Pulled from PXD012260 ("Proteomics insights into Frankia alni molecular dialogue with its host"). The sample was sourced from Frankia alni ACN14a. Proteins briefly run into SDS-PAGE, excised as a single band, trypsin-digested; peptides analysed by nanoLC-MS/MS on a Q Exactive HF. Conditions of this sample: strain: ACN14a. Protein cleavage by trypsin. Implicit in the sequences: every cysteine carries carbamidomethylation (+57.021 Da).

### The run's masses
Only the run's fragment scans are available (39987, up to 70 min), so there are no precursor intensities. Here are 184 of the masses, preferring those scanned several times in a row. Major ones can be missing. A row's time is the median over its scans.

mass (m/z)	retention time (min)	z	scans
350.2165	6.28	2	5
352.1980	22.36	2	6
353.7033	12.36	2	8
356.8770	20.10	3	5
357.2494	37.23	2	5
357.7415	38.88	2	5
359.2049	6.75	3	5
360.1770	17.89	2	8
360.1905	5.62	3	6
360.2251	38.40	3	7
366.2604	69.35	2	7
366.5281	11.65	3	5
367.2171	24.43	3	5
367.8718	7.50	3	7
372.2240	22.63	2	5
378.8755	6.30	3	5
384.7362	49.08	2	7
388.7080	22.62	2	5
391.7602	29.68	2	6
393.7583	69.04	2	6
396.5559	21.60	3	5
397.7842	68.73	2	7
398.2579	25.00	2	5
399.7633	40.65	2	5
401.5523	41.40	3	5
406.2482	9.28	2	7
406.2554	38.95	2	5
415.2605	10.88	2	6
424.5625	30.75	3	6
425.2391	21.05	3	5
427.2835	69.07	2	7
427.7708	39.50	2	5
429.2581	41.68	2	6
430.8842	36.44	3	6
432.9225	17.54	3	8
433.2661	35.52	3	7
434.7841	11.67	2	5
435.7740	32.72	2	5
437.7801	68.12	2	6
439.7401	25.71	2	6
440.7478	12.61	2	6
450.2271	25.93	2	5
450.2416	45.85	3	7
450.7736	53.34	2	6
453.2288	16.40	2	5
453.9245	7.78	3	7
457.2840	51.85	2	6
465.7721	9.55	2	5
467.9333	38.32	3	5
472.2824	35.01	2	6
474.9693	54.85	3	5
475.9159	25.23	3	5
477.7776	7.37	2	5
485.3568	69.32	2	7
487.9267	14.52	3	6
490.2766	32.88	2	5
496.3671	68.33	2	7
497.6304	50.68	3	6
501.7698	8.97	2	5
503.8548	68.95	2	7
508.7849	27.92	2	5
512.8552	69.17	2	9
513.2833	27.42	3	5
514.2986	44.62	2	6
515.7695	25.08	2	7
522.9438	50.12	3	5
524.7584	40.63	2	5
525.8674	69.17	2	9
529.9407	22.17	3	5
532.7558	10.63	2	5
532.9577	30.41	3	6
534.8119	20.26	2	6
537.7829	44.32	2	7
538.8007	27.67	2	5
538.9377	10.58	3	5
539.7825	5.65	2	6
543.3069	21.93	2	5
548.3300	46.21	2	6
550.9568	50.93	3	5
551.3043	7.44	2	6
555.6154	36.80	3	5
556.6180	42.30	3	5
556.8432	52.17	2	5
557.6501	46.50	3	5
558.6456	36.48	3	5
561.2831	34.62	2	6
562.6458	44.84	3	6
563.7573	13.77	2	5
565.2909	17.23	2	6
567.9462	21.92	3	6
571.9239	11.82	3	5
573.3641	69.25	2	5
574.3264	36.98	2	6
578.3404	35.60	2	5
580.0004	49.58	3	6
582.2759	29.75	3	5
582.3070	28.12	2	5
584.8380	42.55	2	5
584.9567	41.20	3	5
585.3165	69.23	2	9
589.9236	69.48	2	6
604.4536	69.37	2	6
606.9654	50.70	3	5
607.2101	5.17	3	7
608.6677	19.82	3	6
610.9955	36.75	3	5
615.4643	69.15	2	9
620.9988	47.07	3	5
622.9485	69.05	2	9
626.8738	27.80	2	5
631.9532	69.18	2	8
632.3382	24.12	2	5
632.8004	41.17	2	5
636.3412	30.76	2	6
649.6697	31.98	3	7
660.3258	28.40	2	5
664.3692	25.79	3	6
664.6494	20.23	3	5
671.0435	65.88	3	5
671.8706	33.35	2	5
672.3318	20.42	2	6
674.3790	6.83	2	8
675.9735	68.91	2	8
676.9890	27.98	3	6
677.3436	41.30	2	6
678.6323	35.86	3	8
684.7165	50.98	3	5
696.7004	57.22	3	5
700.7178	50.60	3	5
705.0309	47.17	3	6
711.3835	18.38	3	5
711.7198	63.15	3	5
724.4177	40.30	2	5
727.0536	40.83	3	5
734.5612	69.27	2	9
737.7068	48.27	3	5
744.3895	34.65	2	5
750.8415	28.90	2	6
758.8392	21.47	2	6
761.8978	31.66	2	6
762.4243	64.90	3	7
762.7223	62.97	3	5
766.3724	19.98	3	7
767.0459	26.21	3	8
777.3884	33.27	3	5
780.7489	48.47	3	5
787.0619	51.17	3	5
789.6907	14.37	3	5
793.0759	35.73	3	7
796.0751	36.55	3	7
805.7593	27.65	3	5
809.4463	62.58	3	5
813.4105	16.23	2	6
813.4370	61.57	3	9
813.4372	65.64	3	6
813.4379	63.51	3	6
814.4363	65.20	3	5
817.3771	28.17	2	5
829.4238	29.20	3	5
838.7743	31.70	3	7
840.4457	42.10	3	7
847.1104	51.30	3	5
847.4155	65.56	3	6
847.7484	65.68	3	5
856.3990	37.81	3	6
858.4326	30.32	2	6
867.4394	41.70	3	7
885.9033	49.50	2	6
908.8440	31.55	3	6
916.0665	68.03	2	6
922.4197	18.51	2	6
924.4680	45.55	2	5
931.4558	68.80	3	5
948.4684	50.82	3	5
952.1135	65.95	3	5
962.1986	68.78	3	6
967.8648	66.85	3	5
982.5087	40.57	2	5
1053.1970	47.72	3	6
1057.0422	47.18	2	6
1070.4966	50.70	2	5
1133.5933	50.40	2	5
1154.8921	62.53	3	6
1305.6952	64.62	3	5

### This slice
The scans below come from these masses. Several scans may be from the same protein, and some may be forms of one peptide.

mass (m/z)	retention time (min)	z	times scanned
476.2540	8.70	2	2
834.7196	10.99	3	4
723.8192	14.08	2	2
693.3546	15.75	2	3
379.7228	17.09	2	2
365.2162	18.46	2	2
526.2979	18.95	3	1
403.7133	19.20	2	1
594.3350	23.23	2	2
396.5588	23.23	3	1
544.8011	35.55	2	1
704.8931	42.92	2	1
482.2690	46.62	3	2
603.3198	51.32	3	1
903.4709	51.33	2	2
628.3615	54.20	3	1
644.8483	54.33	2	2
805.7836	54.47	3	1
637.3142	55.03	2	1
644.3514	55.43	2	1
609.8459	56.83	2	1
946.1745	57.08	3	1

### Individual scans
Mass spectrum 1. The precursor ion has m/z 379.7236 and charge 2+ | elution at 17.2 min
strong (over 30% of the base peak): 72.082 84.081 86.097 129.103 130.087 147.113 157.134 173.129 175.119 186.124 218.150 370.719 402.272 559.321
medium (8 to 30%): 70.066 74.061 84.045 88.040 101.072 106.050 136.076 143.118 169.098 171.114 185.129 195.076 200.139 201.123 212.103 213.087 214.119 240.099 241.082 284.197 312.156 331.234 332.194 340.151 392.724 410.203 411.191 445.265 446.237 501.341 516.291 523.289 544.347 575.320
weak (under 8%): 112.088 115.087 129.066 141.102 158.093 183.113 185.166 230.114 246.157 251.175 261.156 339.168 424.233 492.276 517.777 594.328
First choice: QEVALAK
Probability: 99%
From: Integral membrane protein (FRAAL0500, Q0RTC6)
Fragment assignments: {"immonium V": 72.082, "immonium L/I": 86.097, "y2": 218.150, "y1-H2O": 129.103, "y1": 147.113, "prec-H2O++": 370.719, "y4": 402.272, "int. AL-CO": 157.134, "y1-NH3": 130.087, "immonium K-NH3": 84.081, "b4-H2O": 410.203, "y5": 501.341, "b3-NH3": 340.151, "y3": 331.234, "immonium E-H2O": 84.045, "y2-NH3": 201.123, "int. AL": 185.129, "b5-H2O": 523.289, "a1": 101.072, "b2-NH3": 241.082, "y2-H2O": 200.139, "b4-NH3": 411.191, "b2-H2O": 240.099, "int. VA": 171.114, "int. VAL": 284.197, "int. VA-CO": 143.118, "b3-H2O": 339.168, "a2": 230.114, "y5++": 251.175, "b6-H2O": 594.328}

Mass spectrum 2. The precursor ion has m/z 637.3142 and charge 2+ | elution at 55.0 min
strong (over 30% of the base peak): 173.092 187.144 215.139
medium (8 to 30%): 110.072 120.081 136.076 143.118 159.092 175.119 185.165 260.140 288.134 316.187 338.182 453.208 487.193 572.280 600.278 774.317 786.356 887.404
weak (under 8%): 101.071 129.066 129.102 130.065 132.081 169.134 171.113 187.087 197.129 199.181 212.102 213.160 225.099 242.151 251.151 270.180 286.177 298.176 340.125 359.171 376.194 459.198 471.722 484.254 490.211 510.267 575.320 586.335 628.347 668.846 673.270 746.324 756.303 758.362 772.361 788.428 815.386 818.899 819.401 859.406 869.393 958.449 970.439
First choice: TLTWFDSHLPG
Probability: 99%
From: Dienelactone hydrolase domain-containing protein (FRAAL1029, Q0RRX1)
Fragment assignments: {"a2": 187.144, "y2": 173.092, "b2": 215.139, "int. TW-CO": 260.140, "immonium W": 159.092, "immonium H": 110.072, "int. TW": 288.134, "immonium F": 120.081, "int. SHL": 338.182, "b3": 316.187, "int. FDSH": 487.193, "int. DSHL": 453.208, "int. DSH": 340.125, "b3-H2O": 298.176, "int. HL": 251.151, "y7": 772.361, "int. SH": 225.099, "b8-H2O": 970.439, "b4-H2O": 484.254, "y3": 286.177, "y8": 958.449, "b2-H2O": 197.129, "y5": 510.267}

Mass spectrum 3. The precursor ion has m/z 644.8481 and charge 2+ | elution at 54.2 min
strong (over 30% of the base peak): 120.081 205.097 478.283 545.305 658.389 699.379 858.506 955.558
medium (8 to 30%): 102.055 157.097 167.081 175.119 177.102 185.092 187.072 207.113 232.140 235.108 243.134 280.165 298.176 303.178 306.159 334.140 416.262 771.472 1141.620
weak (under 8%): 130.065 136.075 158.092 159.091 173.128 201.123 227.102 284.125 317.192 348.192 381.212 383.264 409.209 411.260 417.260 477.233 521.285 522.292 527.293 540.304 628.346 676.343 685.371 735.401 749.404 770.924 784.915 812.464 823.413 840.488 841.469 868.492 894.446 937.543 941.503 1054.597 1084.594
First choice: FGEPSLLEIAGR
Probability: 99%
From: Dienelactone hydrolase domain-containing protein (FRAAL1029, Q0RRX1)
Fragment assignments: {"y9": 955.558, "immonium F": 120.081, "b2": 205.097, "y6": 658.389, "y5": 545.305, "y9++": 478.283, "y8": 858.506, "y4": 416.262, "y7": 771.472, "immonium E": 102.055, "y1": 175.119, "y3": 303.178, "b3": 334.140, "int. PS": 185.092, "a2": 177.102, "int. PSL": 298.176, "int. PSL-H2O": 280.165, "y11": 1141.620, "int. GE": 187.072, "int. LE": 243.134, "int. PS-CO": 157.097, "int. PS-H2O": 167.081, "y2": 232.140, "int. PSLLE": 540.304, "int. PSLL": 411.260, "int. EP": 227.102, "int. SL-CO": 173.128, "int. GEP": 284.125, "y5-H2O": 527.293, "y9-H2O": 937.543, "y1-NH3": 158.092, "y8-H2O": 840.488, "y10": 1084.594, "int. SL": 201.123}
Further peaks fit a co-eluting peptide: SFLELPVADAAR (2+, m/z 644.85): b2 235.108, y3 317.192, b3 348.192, b4 477.233, y7 699.379, y8 812.464, y9 941.503, y10 1054.597

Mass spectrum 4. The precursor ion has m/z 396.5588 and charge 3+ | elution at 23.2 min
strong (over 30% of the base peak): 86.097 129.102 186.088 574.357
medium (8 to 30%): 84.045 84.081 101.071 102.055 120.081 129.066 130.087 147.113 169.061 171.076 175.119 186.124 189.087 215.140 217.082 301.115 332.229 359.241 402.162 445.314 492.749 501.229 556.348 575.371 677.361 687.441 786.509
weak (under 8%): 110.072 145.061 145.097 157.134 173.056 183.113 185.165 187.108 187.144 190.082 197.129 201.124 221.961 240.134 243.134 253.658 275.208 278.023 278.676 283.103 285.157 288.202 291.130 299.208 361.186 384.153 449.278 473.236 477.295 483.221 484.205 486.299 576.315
First choice: TDGQVIELGKK
Probability: 99%
From: Secreted protein (FRAAL1879, Q0RPK2)
Fragment assignments: {"immonium L/I": 86.097, "y1-H2O": 129.102, "y5": 574.357, "int. GQ": 186.088, "int. GK": 186.124, "y6": 687.441, "y4": 445.314, "b2": 217.082, "y3": 332.229, "y1": 147.113, "b4": 402.162, "y7": 786.509, "immonium E-H2O": 84.045, "a2": 189.087, "immonium K-NH3": 84.081, "int. DGQ": 301.115, "y5-H2O": 556.348, "b5": 501.229, "immonium E": 102.055, "immonium Q": 101.071, "y1-NH3": 130.087, "int. IE-CO": 215.140, "int. DG": 173.056, "b4-H2O": 384.153, "y8-NH3++": 449.278, "int. GQV": 285.157, "y2": 275.208, "b5-H2O": 483.221, "int. IE": 243.134, "int. LGK": 299.208, "y5-H2O++": 278.676, "b5-NH3": 484.205, "y9++": 486.299, "int. DG-CO": 145.061, "y9-H2O++": 477.295, "a5": 473.236}

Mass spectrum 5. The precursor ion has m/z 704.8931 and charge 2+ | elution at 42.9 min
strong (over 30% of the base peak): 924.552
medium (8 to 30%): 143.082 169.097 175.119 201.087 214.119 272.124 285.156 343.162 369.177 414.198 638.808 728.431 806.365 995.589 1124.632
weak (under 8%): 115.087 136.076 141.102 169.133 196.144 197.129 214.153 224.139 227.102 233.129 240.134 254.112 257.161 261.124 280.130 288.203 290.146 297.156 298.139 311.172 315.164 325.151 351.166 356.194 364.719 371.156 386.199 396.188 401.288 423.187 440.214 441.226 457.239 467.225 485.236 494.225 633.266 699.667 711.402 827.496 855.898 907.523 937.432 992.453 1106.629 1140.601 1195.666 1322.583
First choice: AAAAEAPVPTEIIR
Probability: 99%
From: Dienelactone hydrolase domain-containing protein (FRAAL1029, Q0RRX1)
Fragment assignments: {"y8": 924.552, "b3": 214.119, "y9": 995.589, "y6": 728.431, "b2": 143.082, "int. AAE": 272.124, "b5": 414.198, "y10": 1124.632, "int. AAAE": 343.162, "b4": 285.156, "int. AEAP": 369.177, "int. AP": 169.097, "y1": 175.119, "int. AE": 201.087, "b5-H2O": 396.188, "a4": 257.161, "int. PV": 197.129, "int. EAP": 298.139, "b6": 485.236, "int. PV-CO": 169.133, "a2": 115.087, "y11": 1195.666, "y7": 827.496, "y3": 401.288, "y6-NH3": 711.402, "a6": 457.239, "int. AP-CO": 141.102, "int. EAP-H2O": 280.130, "y10-H2O": 1106.629, "int. AAE-H2O": 254.112, "y2": 288.203, "y8-NH3": 907.523, "b6-H2O": 467.225}

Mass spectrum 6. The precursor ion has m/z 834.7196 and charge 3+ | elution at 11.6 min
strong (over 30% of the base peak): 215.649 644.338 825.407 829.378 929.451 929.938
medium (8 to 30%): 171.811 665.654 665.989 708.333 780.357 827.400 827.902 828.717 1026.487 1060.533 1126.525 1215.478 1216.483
First choice: YSEAGHGFHNDARPASHHPTSAR
Probability: 90%
From: Dienelactone hydrolase domain-containing protein (FRAAL1029, Q0RRX1)
Fragment assignments: {"y12++": 644.338, "y17++": 929.451, "y19++": 1026.487, "b11 13C": 1216.483, "prec-H2O+++": 828.717, "b11": 1215.478, "y15++ 13C": 827.902, "y10": 1060.533, "y21++": 1126.525, "y15++": 827.400}

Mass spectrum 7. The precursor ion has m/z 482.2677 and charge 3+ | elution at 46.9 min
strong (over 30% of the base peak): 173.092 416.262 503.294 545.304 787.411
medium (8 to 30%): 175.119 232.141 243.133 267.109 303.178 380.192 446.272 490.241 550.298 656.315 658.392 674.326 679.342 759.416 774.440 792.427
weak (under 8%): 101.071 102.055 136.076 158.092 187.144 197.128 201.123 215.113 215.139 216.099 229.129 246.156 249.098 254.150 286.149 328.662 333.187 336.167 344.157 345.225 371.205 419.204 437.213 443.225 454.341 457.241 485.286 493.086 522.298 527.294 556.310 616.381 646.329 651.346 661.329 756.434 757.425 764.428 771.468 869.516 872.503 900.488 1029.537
Relative to scan 3, this peptide measures about 156.10 Da heavier. Shared peaks include that scan's y1, y2, y3, y4, y5, y6 and y7. Moved by the same mass: scan 3's b3 to 490.241 (b4 here).
First choice: RFGEPSLLEIAGR
Probability: 99%
From: Dienelactone hydrolase domain-containing protein (FRAAL1029, Q0RRX1)
Fragment assignments: {"y5": 545.304, "y4": 416.262, "b7": 787.411, "b6-H2O": 656.315, "y6": 658.392, "b6": 674.326, "a7": 759.416, "y3": 303.178, "y1": 175.119, "b4": 490.241, "int. LE": 243.133, "y2": 232.141, "y5-H2O": 527.294, "int. LE-CO": 215.139, "y1-NH3": 158.092, "a6": 646.329, "b9": 1029.537, "y3-NH3": 286.149, "int. SL": 201.123, "b8": 900.488, "y2-NH3": 215.113, "a8": 872.503, "immonium E": 102.055, "y7": 771.468, "b6-H2O++": 328.662}

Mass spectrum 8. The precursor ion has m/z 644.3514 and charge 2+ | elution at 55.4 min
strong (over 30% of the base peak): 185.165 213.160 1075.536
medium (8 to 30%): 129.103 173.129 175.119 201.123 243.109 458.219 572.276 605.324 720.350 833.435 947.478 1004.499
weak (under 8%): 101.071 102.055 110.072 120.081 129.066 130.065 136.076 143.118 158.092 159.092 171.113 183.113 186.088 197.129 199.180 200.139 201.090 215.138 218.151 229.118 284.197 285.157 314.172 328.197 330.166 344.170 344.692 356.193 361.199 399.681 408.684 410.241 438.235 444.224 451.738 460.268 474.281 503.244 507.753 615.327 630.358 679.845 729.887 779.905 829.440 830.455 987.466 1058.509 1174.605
First choice: IVAGNLDMLWR
Probability: 90%
From: Glycosyl transferase (FRAAL6263, Q0RCD9)
Fragment assignments: {"a2": 185.165, "y9": 1075.536, "b2": 213.160, "y8": 1004.499, "y4": 605.324, "y1": 175.119, "y5": 720.350, "y6": 833.435, "int. LD-CO": 201.123, "y7": 947.478, "int. AGN": 243.109, "int. LD": 229.118, "y2": 361.199, "y10": 1174.605, "y3": 474.281, "y9-NH3": 1058.509, "int. VA-CO": 143.118, "int. VA": 171.113, "b3": 284.197, "y2-NH3": 344.170, "int. AG-CO": 101.071, "int. AG": 129.066, "b5-NH3": 438.235, "y8-NH3": 987.466, "int. AGNL": 356.193, "y1-NH3": 158.092, "immonium W": 159.092, "int. GNL": 285.157}

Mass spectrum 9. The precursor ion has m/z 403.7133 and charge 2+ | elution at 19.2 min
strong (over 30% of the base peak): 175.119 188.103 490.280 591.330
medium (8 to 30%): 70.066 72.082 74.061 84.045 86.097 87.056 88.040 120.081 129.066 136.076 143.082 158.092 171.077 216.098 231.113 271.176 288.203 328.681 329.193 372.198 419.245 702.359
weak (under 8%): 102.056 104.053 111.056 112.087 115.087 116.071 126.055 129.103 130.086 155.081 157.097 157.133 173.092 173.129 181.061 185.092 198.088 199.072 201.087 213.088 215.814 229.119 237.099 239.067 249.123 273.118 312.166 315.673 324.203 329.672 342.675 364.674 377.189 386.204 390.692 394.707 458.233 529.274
First choice: NTTAMLR
Probability: 99%
From: Secreted protein (FRAAL1879, Q0RPK2)
Fragment assignments: {"y1": 175.119, "y4": 490.280, "y5": 591.330, "a2": 188.103, "y3": 419.245, "immonium T": 74.061, "y2": 288.203, "a1": 87.056, "b2": 216.098, "immonium L/I": 86.097, "y1-NH3": 158.092, "y2-NH3": 271.176, "int. TA": 173.092, "immonium R-NH3": 112.087, "immonium M": 104.053, "b2-H2O": 198.088, "prec-H2O++": 394.707, "int. TA-H2O": 155.081, "b2-NH3": 199.072}

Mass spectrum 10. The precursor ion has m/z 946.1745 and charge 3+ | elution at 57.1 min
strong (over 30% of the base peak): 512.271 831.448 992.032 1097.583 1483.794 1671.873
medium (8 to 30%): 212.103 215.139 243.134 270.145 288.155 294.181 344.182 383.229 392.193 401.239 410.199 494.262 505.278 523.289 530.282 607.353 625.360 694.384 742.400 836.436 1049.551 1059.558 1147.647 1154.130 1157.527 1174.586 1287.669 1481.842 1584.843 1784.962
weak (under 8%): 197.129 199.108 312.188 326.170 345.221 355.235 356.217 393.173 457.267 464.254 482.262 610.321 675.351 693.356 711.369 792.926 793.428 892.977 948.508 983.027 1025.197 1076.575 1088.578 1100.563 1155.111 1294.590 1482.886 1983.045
First choice: SVTIELPNPTLSTPVLDLDHSYVVAR
Probability: 99%
From: Secreted protein (FRAAL1879, Q0RPK2)
Fragment assignments: {"y13": 1483.794, "y20++": 1097.583, "y18++": 992.032, "y15": 1671.873, "y7": 831.448, "b5-H2O": 512.271, "b3-H2O": 270.145, "int. PN": 212.103, "b4-H2O": 383.229, "int. TIE": 344.182, "b3": 288.155, "y9": 1059.558, "int. TI": 215.139, "b5": 530.282, "y14": 1584.843, "y10": 1174.586, "y13++": 742.400, "int. IE": 243.134, "y11": 1287.669, "y15++": 836.436, "b4": 401.239, "y6": 694.384, "y5": 607.353, "b11-H2O": 1147.647, "y21++": 1154.130, "int. PNPTL": 523.289, "y16": 1784.962, "b6-H2O": 625.360, "int. PT": 199.108, "y20-H2O++": 1088.578, "y18-H2O++": 983.027, "y14++ 13C": 793.428, "int. TIEL": 457.267, "int. PV": 197.129, "int. TIE-H2O": 326.170, "y3": 345.221, "int. PNPTLS": 610.321, "int. IEL": 356.217, "y16++": 892.977, "y18": 1983.045, "y14++": 792.926}

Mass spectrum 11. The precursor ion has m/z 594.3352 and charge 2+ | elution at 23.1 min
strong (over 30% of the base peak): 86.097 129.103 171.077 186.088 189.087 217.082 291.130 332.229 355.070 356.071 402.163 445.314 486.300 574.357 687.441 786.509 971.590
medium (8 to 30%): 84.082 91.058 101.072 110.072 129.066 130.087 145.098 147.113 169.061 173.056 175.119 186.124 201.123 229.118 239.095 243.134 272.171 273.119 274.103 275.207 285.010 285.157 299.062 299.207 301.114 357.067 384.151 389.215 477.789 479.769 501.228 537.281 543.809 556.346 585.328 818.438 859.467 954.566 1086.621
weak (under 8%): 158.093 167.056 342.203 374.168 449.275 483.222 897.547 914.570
Same neutral mass as scan 4, at another charge and at about the same time. Shared peaks include scan 4's y1, y2, y3, y4, y5, y6, y7 and y9++.
First choice: TDGQVIELGKK
Probability: 99%
From: Secreted protein (FRAAL1879, Q0RPK2)
Fragment assignments: {"y6": 687.441, "y7": 786.509, "b2": 217.082, "a2": 189.087, "y9": 971.590, "y1-H2O": 129.103, "y5": 574.357, "int. GQ": 186.088, "y4": 445.314, "b4": 402.163, "y3": 332.229, "immonium L/I": 86.097, "y9++": 486.300, "y1": 147.113, "int. GK": 186.124, "b4-H2O": 384.151, "b3": 274.103, "immonium Q": 101.072, "int. DGQ": 301.114, "immonium K-NH3": 84.082, "prec-H2O++": 585.328, "b5": 501.228, "y1-NH3": 130.087, "int. LGK": 299.207, "int. GQV": 285.157, "int. DG": 173.056, "y10++": 543.809, "y9-NH3": 954.566, "y5-H2O": 556.346, "y2": 275.207, "y10": 1086.621, "int. IE": 243.134, "y9-NH3++": 477.789, "y8": 914.570, "y8-NH3++": 449.275, "y8-NH3": 897.547, "int. VIE": 342.203, "a4": 374.168, "b5-H2O": 483.222, "int. GQ-CO": 158.093}

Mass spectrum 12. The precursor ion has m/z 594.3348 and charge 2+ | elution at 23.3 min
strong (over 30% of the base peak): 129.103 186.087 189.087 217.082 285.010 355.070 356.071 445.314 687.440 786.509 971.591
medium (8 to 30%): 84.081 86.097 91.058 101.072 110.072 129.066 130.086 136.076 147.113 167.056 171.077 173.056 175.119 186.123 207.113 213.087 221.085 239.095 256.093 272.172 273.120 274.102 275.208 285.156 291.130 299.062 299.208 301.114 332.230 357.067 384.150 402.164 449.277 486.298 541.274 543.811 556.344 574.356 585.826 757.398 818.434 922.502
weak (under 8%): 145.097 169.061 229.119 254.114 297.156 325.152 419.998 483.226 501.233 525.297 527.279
The same neutral mass as scan 4, in a different charge state and at about the same time. The peaks in common include that scan's y1, y2, y3, y4, y5, y6, y7 and y9++.
First choice: TDGQVIELGKK
Probability: 99%
From: Secreted protein (FRAAL1879, Q0RPK2)
Fragment assignments: {"y6": 687.440, "y7": 786.509, "b2": 217.082, "y9": 971.591, "y1-H2O": 129.103, "a2": 189.087, "int. GQ": 186.087, "y4": 445.314, "y5": 574.356, "b4": 402.164, "immonium L/I": 86.097, "y9++": 486.298, "y1": 147.113, "int. GK": 186.123, "y3": 332.230, "immonium K-NH3": 84.081, "b4-H2O": 384.150, "b3": 274.102, "y1-NH3": 130.086, "immonium Q": 101.072, "int. DGQ": 301.114, "y2": 275.208, "int. LGK": 299.208, "int. GQV": 285.156, "y10++": 543.811, "y8-NH3++": 449.277, "b3-H2O": 256.093, "y5-H2O": 556.344, "int. DG": 173.056, "prec-NH3++": 585.826, "b5": 501.233}

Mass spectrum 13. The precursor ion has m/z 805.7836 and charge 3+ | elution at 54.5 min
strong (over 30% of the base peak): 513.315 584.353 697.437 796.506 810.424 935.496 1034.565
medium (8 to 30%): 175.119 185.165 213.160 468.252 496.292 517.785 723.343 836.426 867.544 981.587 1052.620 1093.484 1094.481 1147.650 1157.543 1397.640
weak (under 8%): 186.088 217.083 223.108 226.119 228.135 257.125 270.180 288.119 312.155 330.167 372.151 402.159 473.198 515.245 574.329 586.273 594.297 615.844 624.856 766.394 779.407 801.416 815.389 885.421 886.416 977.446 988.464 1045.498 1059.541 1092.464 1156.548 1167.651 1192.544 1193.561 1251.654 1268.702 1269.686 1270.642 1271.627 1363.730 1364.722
First choice: GVAAASHEIVVLTDANAVLAPGALR
Probability: 99%
From: Glycosyl transferase (FRAAL6263, Q0RCD9)
Fragment assignments: {"y7": 697.437, "y5": 513.315, "y6": 584.353, "b11": 1034.565, "b10": 935.496, "y8": 796.506, "b17++": 810.424, "b9": 836.426, "y10": 981.587, "b12": 1147.650, "y9": 867.544, "b8": 723.343, "y1": 175.119, "b11++": 517.785, "y5-NH3": 496.292, "b10++": 468.252, "int. IV-CO": 185.165, "int. IV": 213.160, "y11": 1052.620, "y13": 1268.702, "y12": 1167.651, "int. AN": 186.088, "b17-H2O++": 801.416, "int. LTD-H2O": 312.155, "int. TD": 217.083, "int. LTD": 330.167, "b12++": 574.329, "b7": 594.297, "int. DANA": 372.151, "int. APG": 226.119, "int. TDA": 288.119, "b13++": 624.856, "b13-H2O++": 615.844, "b14 13C": 1364.722, "int. ANA": 257.125, "b14": 1363.730, "b3": 228.135, "b16-NH3++": 766.394}

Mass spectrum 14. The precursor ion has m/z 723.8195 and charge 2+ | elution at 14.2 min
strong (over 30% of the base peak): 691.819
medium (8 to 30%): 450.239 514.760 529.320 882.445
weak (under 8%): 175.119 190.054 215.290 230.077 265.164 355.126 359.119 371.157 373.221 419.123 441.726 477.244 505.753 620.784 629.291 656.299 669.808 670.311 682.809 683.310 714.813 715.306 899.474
First choice: [+42.0106]-M[+15.9949]NDEPGTDRPTR
Probability: 99%
From: Secreted protein (FRAAL1879, Q0RPK2)
Fragment assignments: {"prec-CH4SO++": 691.819, "y8++": 450.239, "y9++": 514.760, "y4": 529.320, "y8-NH3": 882.445, "y9-H2O++": 505.753, "y3": 373.221, "b1": 190.054, "y1": 175.119, "int. PGTD": 371.157, "prec-H2O++": 714.813, "b3-CH4SO": 355.126, "prec-NH3++": 715.306, "int. NDE": 359.119, "y8-NH3++": 441.726, "y11++": 629.291, "b3": 419.123, "y8": 899.474, "int. ND": 230.077, "y11-NH3++": 620.784}

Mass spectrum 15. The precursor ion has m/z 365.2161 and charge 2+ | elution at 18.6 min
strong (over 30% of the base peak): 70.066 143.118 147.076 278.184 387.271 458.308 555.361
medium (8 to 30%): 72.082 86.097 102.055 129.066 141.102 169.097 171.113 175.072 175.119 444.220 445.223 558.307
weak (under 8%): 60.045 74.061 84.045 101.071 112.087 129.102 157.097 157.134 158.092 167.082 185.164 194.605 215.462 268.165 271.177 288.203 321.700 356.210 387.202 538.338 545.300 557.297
First choice: SSPAVLR
Probability: 99%
From: Secreted protein (FRAAL1879, Q0RPK2)
Fragment assignments: {"y5++": 278.184, "y4": 458.308, "y5": 555.361, "immonium P": 70.066, "a2": 147.076, "int. AV-CO": 143.118, "y3": 387.271, "y1": 175.119, "b2": 175.072, "int. PA": 169.097, "int. AV": 171.113, "int. PA-CO": 141.102, "immonium L/I": 86.097, "immonium V": 72.082, "y2": 288.203, "int. PAV": 268.165, "a1": 60.045, "y2-NH3": 271.177, "y5-NH3": 538.338, "prec-H2O++": 356.210, "immonium R-NH3": 112.087, "y1-NH3": 158.092, "y6++": 321.700}

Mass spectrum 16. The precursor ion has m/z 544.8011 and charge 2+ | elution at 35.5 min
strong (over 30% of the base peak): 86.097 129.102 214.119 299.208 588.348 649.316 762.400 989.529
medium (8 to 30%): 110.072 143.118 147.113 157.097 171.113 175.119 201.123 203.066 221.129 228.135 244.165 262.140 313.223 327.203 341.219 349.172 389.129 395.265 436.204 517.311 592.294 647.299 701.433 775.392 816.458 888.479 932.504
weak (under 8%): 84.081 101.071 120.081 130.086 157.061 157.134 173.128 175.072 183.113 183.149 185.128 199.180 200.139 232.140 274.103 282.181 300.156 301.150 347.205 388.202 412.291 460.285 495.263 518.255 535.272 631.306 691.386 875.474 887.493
First choice: VGGLLGGVSSDK
Probability: 99%
From: Secreted protein (FRAAL1879, Q0RPK2)
Fragment assignments: {"y7": 649.316, "immonium L/I": 86.097, "y8": 762.400, "b3": 214.119, "a4": 299.208, "y11": 989.529, "a2": 129.102, "int. GGL": 228.135, "b2": 157.097, "y4": 436.204, "int. GL-CO": 143.118, "b4": 327.203, "int. GGLL": 341.219, "y6": 592.294, "y3": 349.172, "y10": 932.504, "y1": 147.113, "int. GL": 171.113, "y2": 262.140, "int. SS": 175.072, "int. SS-H2O": 157.061, "immonium K-NH3": 84.081, "y11++": 495.263, "y5": 535.272, "y7-H2O": 631.306, "int. GGVS": 301.150, "y1-NH3": 130.086}
Further peaks fit a co-eluting peptide: SDADLAGLTAR (2+, m/z 545.28): y1 175.119, b2 203.066, b3 274.103, y3 347.205, b4 389.129, y4 460.285, y5 517.311, y6 588.348, y7 701.433, y8 816.458, y9 887.493

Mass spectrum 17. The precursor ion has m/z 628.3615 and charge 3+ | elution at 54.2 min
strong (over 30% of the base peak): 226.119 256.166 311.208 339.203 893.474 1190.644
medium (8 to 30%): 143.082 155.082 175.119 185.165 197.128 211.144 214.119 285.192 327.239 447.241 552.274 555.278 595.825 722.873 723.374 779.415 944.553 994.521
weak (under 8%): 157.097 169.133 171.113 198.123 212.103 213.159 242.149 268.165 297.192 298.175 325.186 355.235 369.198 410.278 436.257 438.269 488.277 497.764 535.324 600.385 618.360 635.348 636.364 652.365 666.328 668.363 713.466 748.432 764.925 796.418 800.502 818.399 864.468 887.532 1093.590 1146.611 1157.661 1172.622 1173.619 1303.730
First choice: AALVPGALPVTPQLWGHR
Probability: 99%
From: Glycosyl transferase (FRAAL6263, Q0RCD9)
Fragment assignments: {"y10": 1190.644, "int. PQ": 226.119, "b3": 256.166, "y7": 893.474, "int. PQL": 339.203, "int. PG": 155.082, "int. LP": 211.144, "y8": 994.521, "y1": 175.119, "b2": 143.082, "a4": 327.239, "int. LV-CO": 185.165, "int. VP": 197.128, "y7++": 447.241, "y10++": 595.825, "y4": 555.278, "y14++": 764.925, "int. PVT": 298.175, "y9": 1093.590, "b4": 355.235, "int. PGALPV": 535.324, "y8++": 497.764, "y3": 369.198, "int. VP-CO": 169.133, "y5": 668.363, "int. PGALP": 436.257, "y10-NH3": 1173.619, "int. PQ-CO": 198.123, "y11++": 652.365, "int. VPGA": 325.186, "y11": 1303.730, "y6": 796.418, "y10-H2O": 1172.622, "int. LV": 213.159, "int. QL": 242.149}

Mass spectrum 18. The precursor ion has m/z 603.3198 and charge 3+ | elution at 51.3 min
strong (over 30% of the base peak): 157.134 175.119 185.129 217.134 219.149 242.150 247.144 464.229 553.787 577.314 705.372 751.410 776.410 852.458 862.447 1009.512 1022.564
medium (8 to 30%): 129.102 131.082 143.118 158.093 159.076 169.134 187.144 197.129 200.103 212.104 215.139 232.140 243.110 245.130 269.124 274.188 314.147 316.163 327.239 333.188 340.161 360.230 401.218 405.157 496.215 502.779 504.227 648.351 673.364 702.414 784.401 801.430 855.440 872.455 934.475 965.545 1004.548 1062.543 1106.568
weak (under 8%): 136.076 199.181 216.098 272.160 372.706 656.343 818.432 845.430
First choice: VFLAGNAAGAASAGALMTGR at M+2
Probability: 99%
From: Glycosyl transferase (FRAAL6263, Q0RCD9)
Fragment assignments: {"y7": 705.372, "y4": 464.229, "b2": 247.144, "a2": 219.149, "int. LAG": 242.150, "y5": 577.314, "y1": 175.119, "y8": 776.410, "y3": 333.188, "y10": 934.475, "y6": 648.351, "y12": 1062.543, "b3": 360.230, "b9-NH3": 784.401, "b9": 801.430, "int. AGN": 243.110, "y2": 232.140, "y1-NH3": 158.093, "int. AAG": 200.103, "y3-NH3": 316.163, "b7": 673.364, "int. AGNA": 314.147, "b10-NH3": 855.440, "b7-NH3": 656.343, "y9-H2O": 845.430, "int. SAG": 216.098}

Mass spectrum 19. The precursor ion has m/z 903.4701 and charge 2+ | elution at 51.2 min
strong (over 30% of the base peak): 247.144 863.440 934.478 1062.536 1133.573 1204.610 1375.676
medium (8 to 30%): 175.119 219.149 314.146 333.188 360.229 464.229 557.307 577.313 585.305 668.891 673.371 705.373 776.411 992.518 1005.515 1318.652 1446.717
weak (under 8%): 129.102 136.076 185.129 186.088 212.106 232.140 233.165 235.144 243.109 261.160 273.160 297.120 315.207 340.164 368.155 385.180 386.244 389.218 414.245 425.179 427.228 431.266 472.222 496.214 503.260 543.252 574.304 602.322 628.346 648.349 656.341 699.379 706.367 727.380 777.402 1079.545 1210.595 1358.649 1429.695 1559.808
First choice: VFLAGNAAGAASAGALMTGR
Probability: 99%
From: Glycosyl transferase (FRAAL6263, Q0RCD9)
Fragment assignments: {"y12": 1062.536, "y13": 1133.573, "b2": 247.144, "y16": 1375.676, "y10": 934.478, "y9": 863.440, "y14": 1204.610, "y17": 1446.717, "a2": 219.149, "b3": 360.229, "y11": 1005.515, "y15": 1318.652, "y7": 705.373, "y8": 776.411, "y4": 464.229, "y3": 333.188, "y1": 175.119, "int. AGNA": 314.146, "b6-NH3": 585.305, "y5": 577.313, "b7": 673.371, "int. AGN": 243.109, "b7-NH3": 656.341, "y2": 232.140, "int. LA": 185.129, "y18": 1559.808, "int. FL": 261.160, "y16-NH3": 1358.649, "y17-NH3": 1429.695, "y6": 648.349, "b4": 431.266, "int. FLAG": 389.218, "b8-NH3": 727.380, "int. FL-CO": 233.165, "int. NA": 186.088, "y11++": 503.260}

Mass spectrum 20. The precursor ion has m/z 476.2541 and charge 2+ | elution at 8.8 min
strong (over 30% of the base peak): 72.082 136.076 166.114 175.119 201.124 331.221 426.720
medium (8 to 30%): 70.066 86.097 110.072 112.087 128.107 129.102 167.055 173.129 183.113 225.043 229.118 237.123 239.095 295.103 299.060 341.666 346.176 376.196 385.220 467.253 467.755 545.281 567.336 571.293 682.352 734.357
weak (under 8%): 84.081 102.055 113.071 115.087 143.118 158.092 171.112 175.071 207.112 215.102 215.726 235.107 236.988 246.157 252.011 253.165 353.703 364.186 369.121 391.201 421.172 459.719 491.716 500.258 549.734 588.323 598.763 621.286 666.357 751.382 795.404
First choice: VTYAADRR
Probability: 99%
From: Secreted protein (FRAAL1879, Q0RPK2)
Fragment assignments: {"immonium V": 72.082, "b2": 201.124, "y1": 175.119, "y2": 331.221, "immonium Y": 136.076, "y7++": 426.720, "a2": 173.129, "y6++": 376.196, "immonium R-NH3": 112.087, "prec-H2O++ 13C": 467.755, "prec-H2O++": 467.253, "b2-H2O": 183.113, "y6-NH3": 734.357, "y5-NH3": 571.293, "b3-H2O": 346.176, "y4-NH3": 500.258, "y5": 588.323, "int. YA": 235.107, "y1-NH3": 158.092, "int. YAAD": 421.172, "b3": 364.186, "int. YA-CO": 207.112, "b6": 621.286, "y6": 751.382}

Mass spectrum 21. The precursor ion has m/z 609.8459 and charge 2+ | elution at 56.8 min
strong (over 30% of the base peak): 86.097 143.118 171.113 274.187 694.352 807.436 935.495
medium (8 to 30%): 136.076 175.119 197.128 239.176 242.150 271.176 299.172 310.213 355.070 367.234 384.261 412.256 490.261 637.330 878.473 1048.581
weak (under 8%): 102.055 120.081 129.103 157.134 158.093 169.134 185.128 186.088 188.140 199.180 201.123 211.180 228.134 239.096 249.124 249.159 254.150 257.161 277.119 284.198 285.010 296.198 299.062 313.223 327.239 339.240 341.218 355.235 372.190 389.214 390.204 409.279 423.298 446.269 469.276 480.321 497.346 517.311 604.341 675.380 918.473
First choice: GLLGALGFTDVR
Probability: 99%
From: Secreted protein (FRAAL1879, Q0RPK2)
Fragment assignments: {"immonium L/I": 86.097, "y6": 694.352, "y2": 274.187, "y9": 935.495, "y7": 807.436, "b2": 171.113, "a2": 143.118, "a5": 384.261, "int. GALG": 299.172, "int. LGA": 242.150, "y1": 175.119, "y8": 878.473, "b5": 412.256, "y5": 637.330, "y10": 1048.581, "y4": 490.261, "b3": 284.198, "int. AL-CO": 157.134, "b4": 341.218, "immonium F": 120.081, "int. AL": 185.128, "y3": 389.214, "y9-NH3": 918.473, "y3-NH3": 372.190, "a4": 313.223, "int. FT": 249.124, "y2-NH3": 257.161, "y1-NH3": 158.093, "int. LLGA": 355.235}
Further peaks fit a co-eluting peptide: EFLIYLENEASASAIR (3+, m/z 609.32): b2 277.119, b3 390.204, y4 446.269, y5 517.311, y6 604.341, y7 675.380

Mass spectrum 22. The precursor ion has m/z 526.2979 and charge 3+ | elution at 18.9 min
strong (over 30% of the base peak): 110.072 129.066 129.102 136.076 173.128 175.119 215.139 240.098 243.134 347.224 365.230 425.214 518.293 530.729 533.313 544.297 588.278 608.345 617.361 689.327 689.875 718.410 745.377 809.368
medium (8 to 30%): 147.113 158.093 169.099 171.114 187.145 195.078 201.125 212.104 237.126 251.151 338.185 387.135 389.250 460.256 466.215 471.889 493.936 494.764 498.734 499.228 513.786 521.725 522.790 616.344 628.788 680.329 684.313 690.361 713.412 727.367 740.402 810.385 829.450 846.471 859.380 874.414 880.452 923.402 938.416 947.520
First choice: KVHPAPTQTVETLR
Probability: 99%
From: Integral membrane protein (FRAAL0500, Q0RTC6)
Fragment assignments: {"y4": 518.293, "y6": 718.410, "y1": 175.119, "y5": 617.361, "immonium H": 110.072, "b3": 365.230, "b3-H2O": 347.224, "y3": 389.250, "y7": 846.471, "y7-NH3": 829.450, "b7-H2O": 713.412, "y9-H2O++": 513.786, "y9++": 522.790, "y1-NH3": 158.093, "y8": 947.520}

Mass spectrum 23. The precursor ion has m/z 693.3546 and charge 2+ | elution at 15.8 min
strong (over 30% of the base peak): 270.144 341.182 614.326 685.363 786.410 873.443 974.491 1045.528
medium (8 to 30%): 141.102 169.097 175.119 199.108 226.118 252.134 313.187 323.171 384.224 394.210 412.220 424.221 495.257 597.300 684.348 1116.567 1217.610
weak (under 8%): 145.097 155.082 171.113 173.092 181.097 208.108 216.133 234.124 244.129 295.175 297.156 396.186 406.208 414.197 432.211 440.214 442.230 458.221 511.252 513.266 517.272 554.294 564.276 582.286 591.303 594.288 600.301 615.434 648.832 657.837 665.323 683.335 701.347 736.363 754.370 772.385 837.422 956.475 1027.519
First choice: APTAATSTAPPSSAR
Probability: 99%
From: Integral membrane protein (FRAAL0500, Q0RTC6)
Fragment assignments: {"y6": 614.326, "y10": 974.491, "y9": 873.443, "y11": 1045.528, "b4": 341.182, "y8": 786.410, "y7": 685.363, "b3": 270.144, "a2": 141.102, "b2": 169.097, "y12": 1116.567, "b3-H2O": 252.134, "y13": 1217.610, "b5": 412.220, "b4-H2O": 323.171, "a5": 384.224, "int. PT": 199.108, "y6-NH3": 597.300, "b6-H2O": 495.257, "a4": 313.187, "b5-H2O": 394.210, "int. TAA-H2O": 226.118, "y1": 175.119, "prec-H2O++": 684.348, "int. TA": 173.092, "y5": 517.272, "b6": 513.266, "b8-H2O": 683.335, "y14++": 657.837, "int. PTAAT": 442.230, "y11-H2O": 1027.519, "int. PT-H2O": 181.097, "b9-H2O": 754.370, "int. TAA": 244.129, "y14-H2O++": 648.832, "b7-H2O": 582.286, "b7": 600.301, "int. PT-CO": 171.113, "y10-H2O": 956.475, "b9": 772.385, "b8": 701.347, "int. TA-H2O": 155.082, "int. PPSSA": 440.214, "int. TA-CO": 145.097}

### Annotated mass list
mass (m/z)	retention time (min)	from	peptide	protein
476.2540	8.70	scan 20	VTYAADRR	Secreted protein (Q0RPK2)
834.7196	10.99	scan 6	YSEAGHGFHNDARPASHHPTSAR	Dienelactone hydrolase domain-containing protein (Q0RRX1)
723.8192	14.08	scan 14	[+42.0106]-M[+15.9949]NDEPGTDRPTR	Secreted protein (Q0RPK2)
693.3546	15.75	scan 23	APTAATSTAPPSSAR	Integral membrane protein (Q0RTC6)
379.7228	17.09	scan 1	QEVALAK	Integral membrane protein (Q0RTC6)
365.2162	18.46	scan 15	SSPAVLR	Secreted protein (Q0RPK2)
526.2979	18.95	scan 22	KVHPAPTQTVETLR	Integral membrane protein (Q0RTC6)
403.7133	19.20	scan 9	NTTAMLR	Secreted protein (Q0RPK2)
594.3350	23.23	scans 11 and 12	TDGQVIELGKK	Secreted protein (Q0RPK2)
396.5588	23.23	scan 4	TDGQVIELGKK	Secreted protein (Q0RPK2)
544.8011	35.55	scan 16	VGGLLGGVSSDK	Secreted protein (Q0RPK2)
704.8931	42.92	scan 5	AAAAEAPVPTEIIR	Dienelactone hydrolase domain-containing protein (Q0RRX1)
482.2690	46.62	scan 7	RFGEPSLLEIAGR	Dienelactone hydrolase domain-containing protein (Q0RRX1)
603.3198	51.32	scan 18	VFLAGNAAGAASAGALMTGR at M+2	Glycosyl transferase (Q0RCD9)
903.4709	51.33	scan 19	VFLAGNAAGAASAGALMTGR	Glycosyl transferase (Q0RCD9)
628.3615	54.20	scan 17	AALVPGALPVTPQLWGHR	Glycosyl transferase (Q0RCD9)
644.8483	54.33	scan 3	FGEPSLLEIAGR	Dienelactone hydrolase domain-containing protein (Q0RRX1)
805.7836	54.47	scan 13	GVAAASHEIVVLTDANAVLAPGALR	Glycosyl transferase (Q0RCD9)
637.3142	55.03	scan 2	TLTWFDSHLPG	Dienelactone hydrolase domain-containing protein (Q0RRX1)
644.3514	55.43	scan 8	IVAGNLDMLWR	Glycosyl transferase (Q0RCD9)
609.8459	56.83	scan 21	GLLGALGFTDVR	Secreted protein (Q0RPK2)
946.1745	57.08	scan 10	SVTIELPNPTLSTPVLDLDHSYVVAR	Secreted protein (Q0RPK2)

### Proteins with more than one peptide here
- Scans 1, 22 and 23: 3 peptides of Integral membrane protein (FRAAL0500, Q0RTC6). These scans cover residues 41-55, 85-91 and 164-177 of its 188 residues.
- Scans 2, 3, 5, 6 and 7: 5 peptides of Dienelactone hydrolase domain-containing protein (FRAAL1029, Q0RRX1). These scans cover residues 148-160, 186-222 and 228-238 of its 238 residues.
- Scans 4, 9, 10, 11, 12, 14, 15, 16, 20 and 21: 8 peptides of Secreted protein (FRAAL1879, Q0RPK2). These scans cover residues 1-12, 64-70, 137-162, 170-181 and 197-234 of its 234 residues.
- Scans 8, 13, 17, 18 and 19: 4 peptides of Glycosyl transferase (FRAAL6263, Q0RCD9). These scans cover residues 119-143, 256-266, 269-286 and 316-335 of its 415 residues.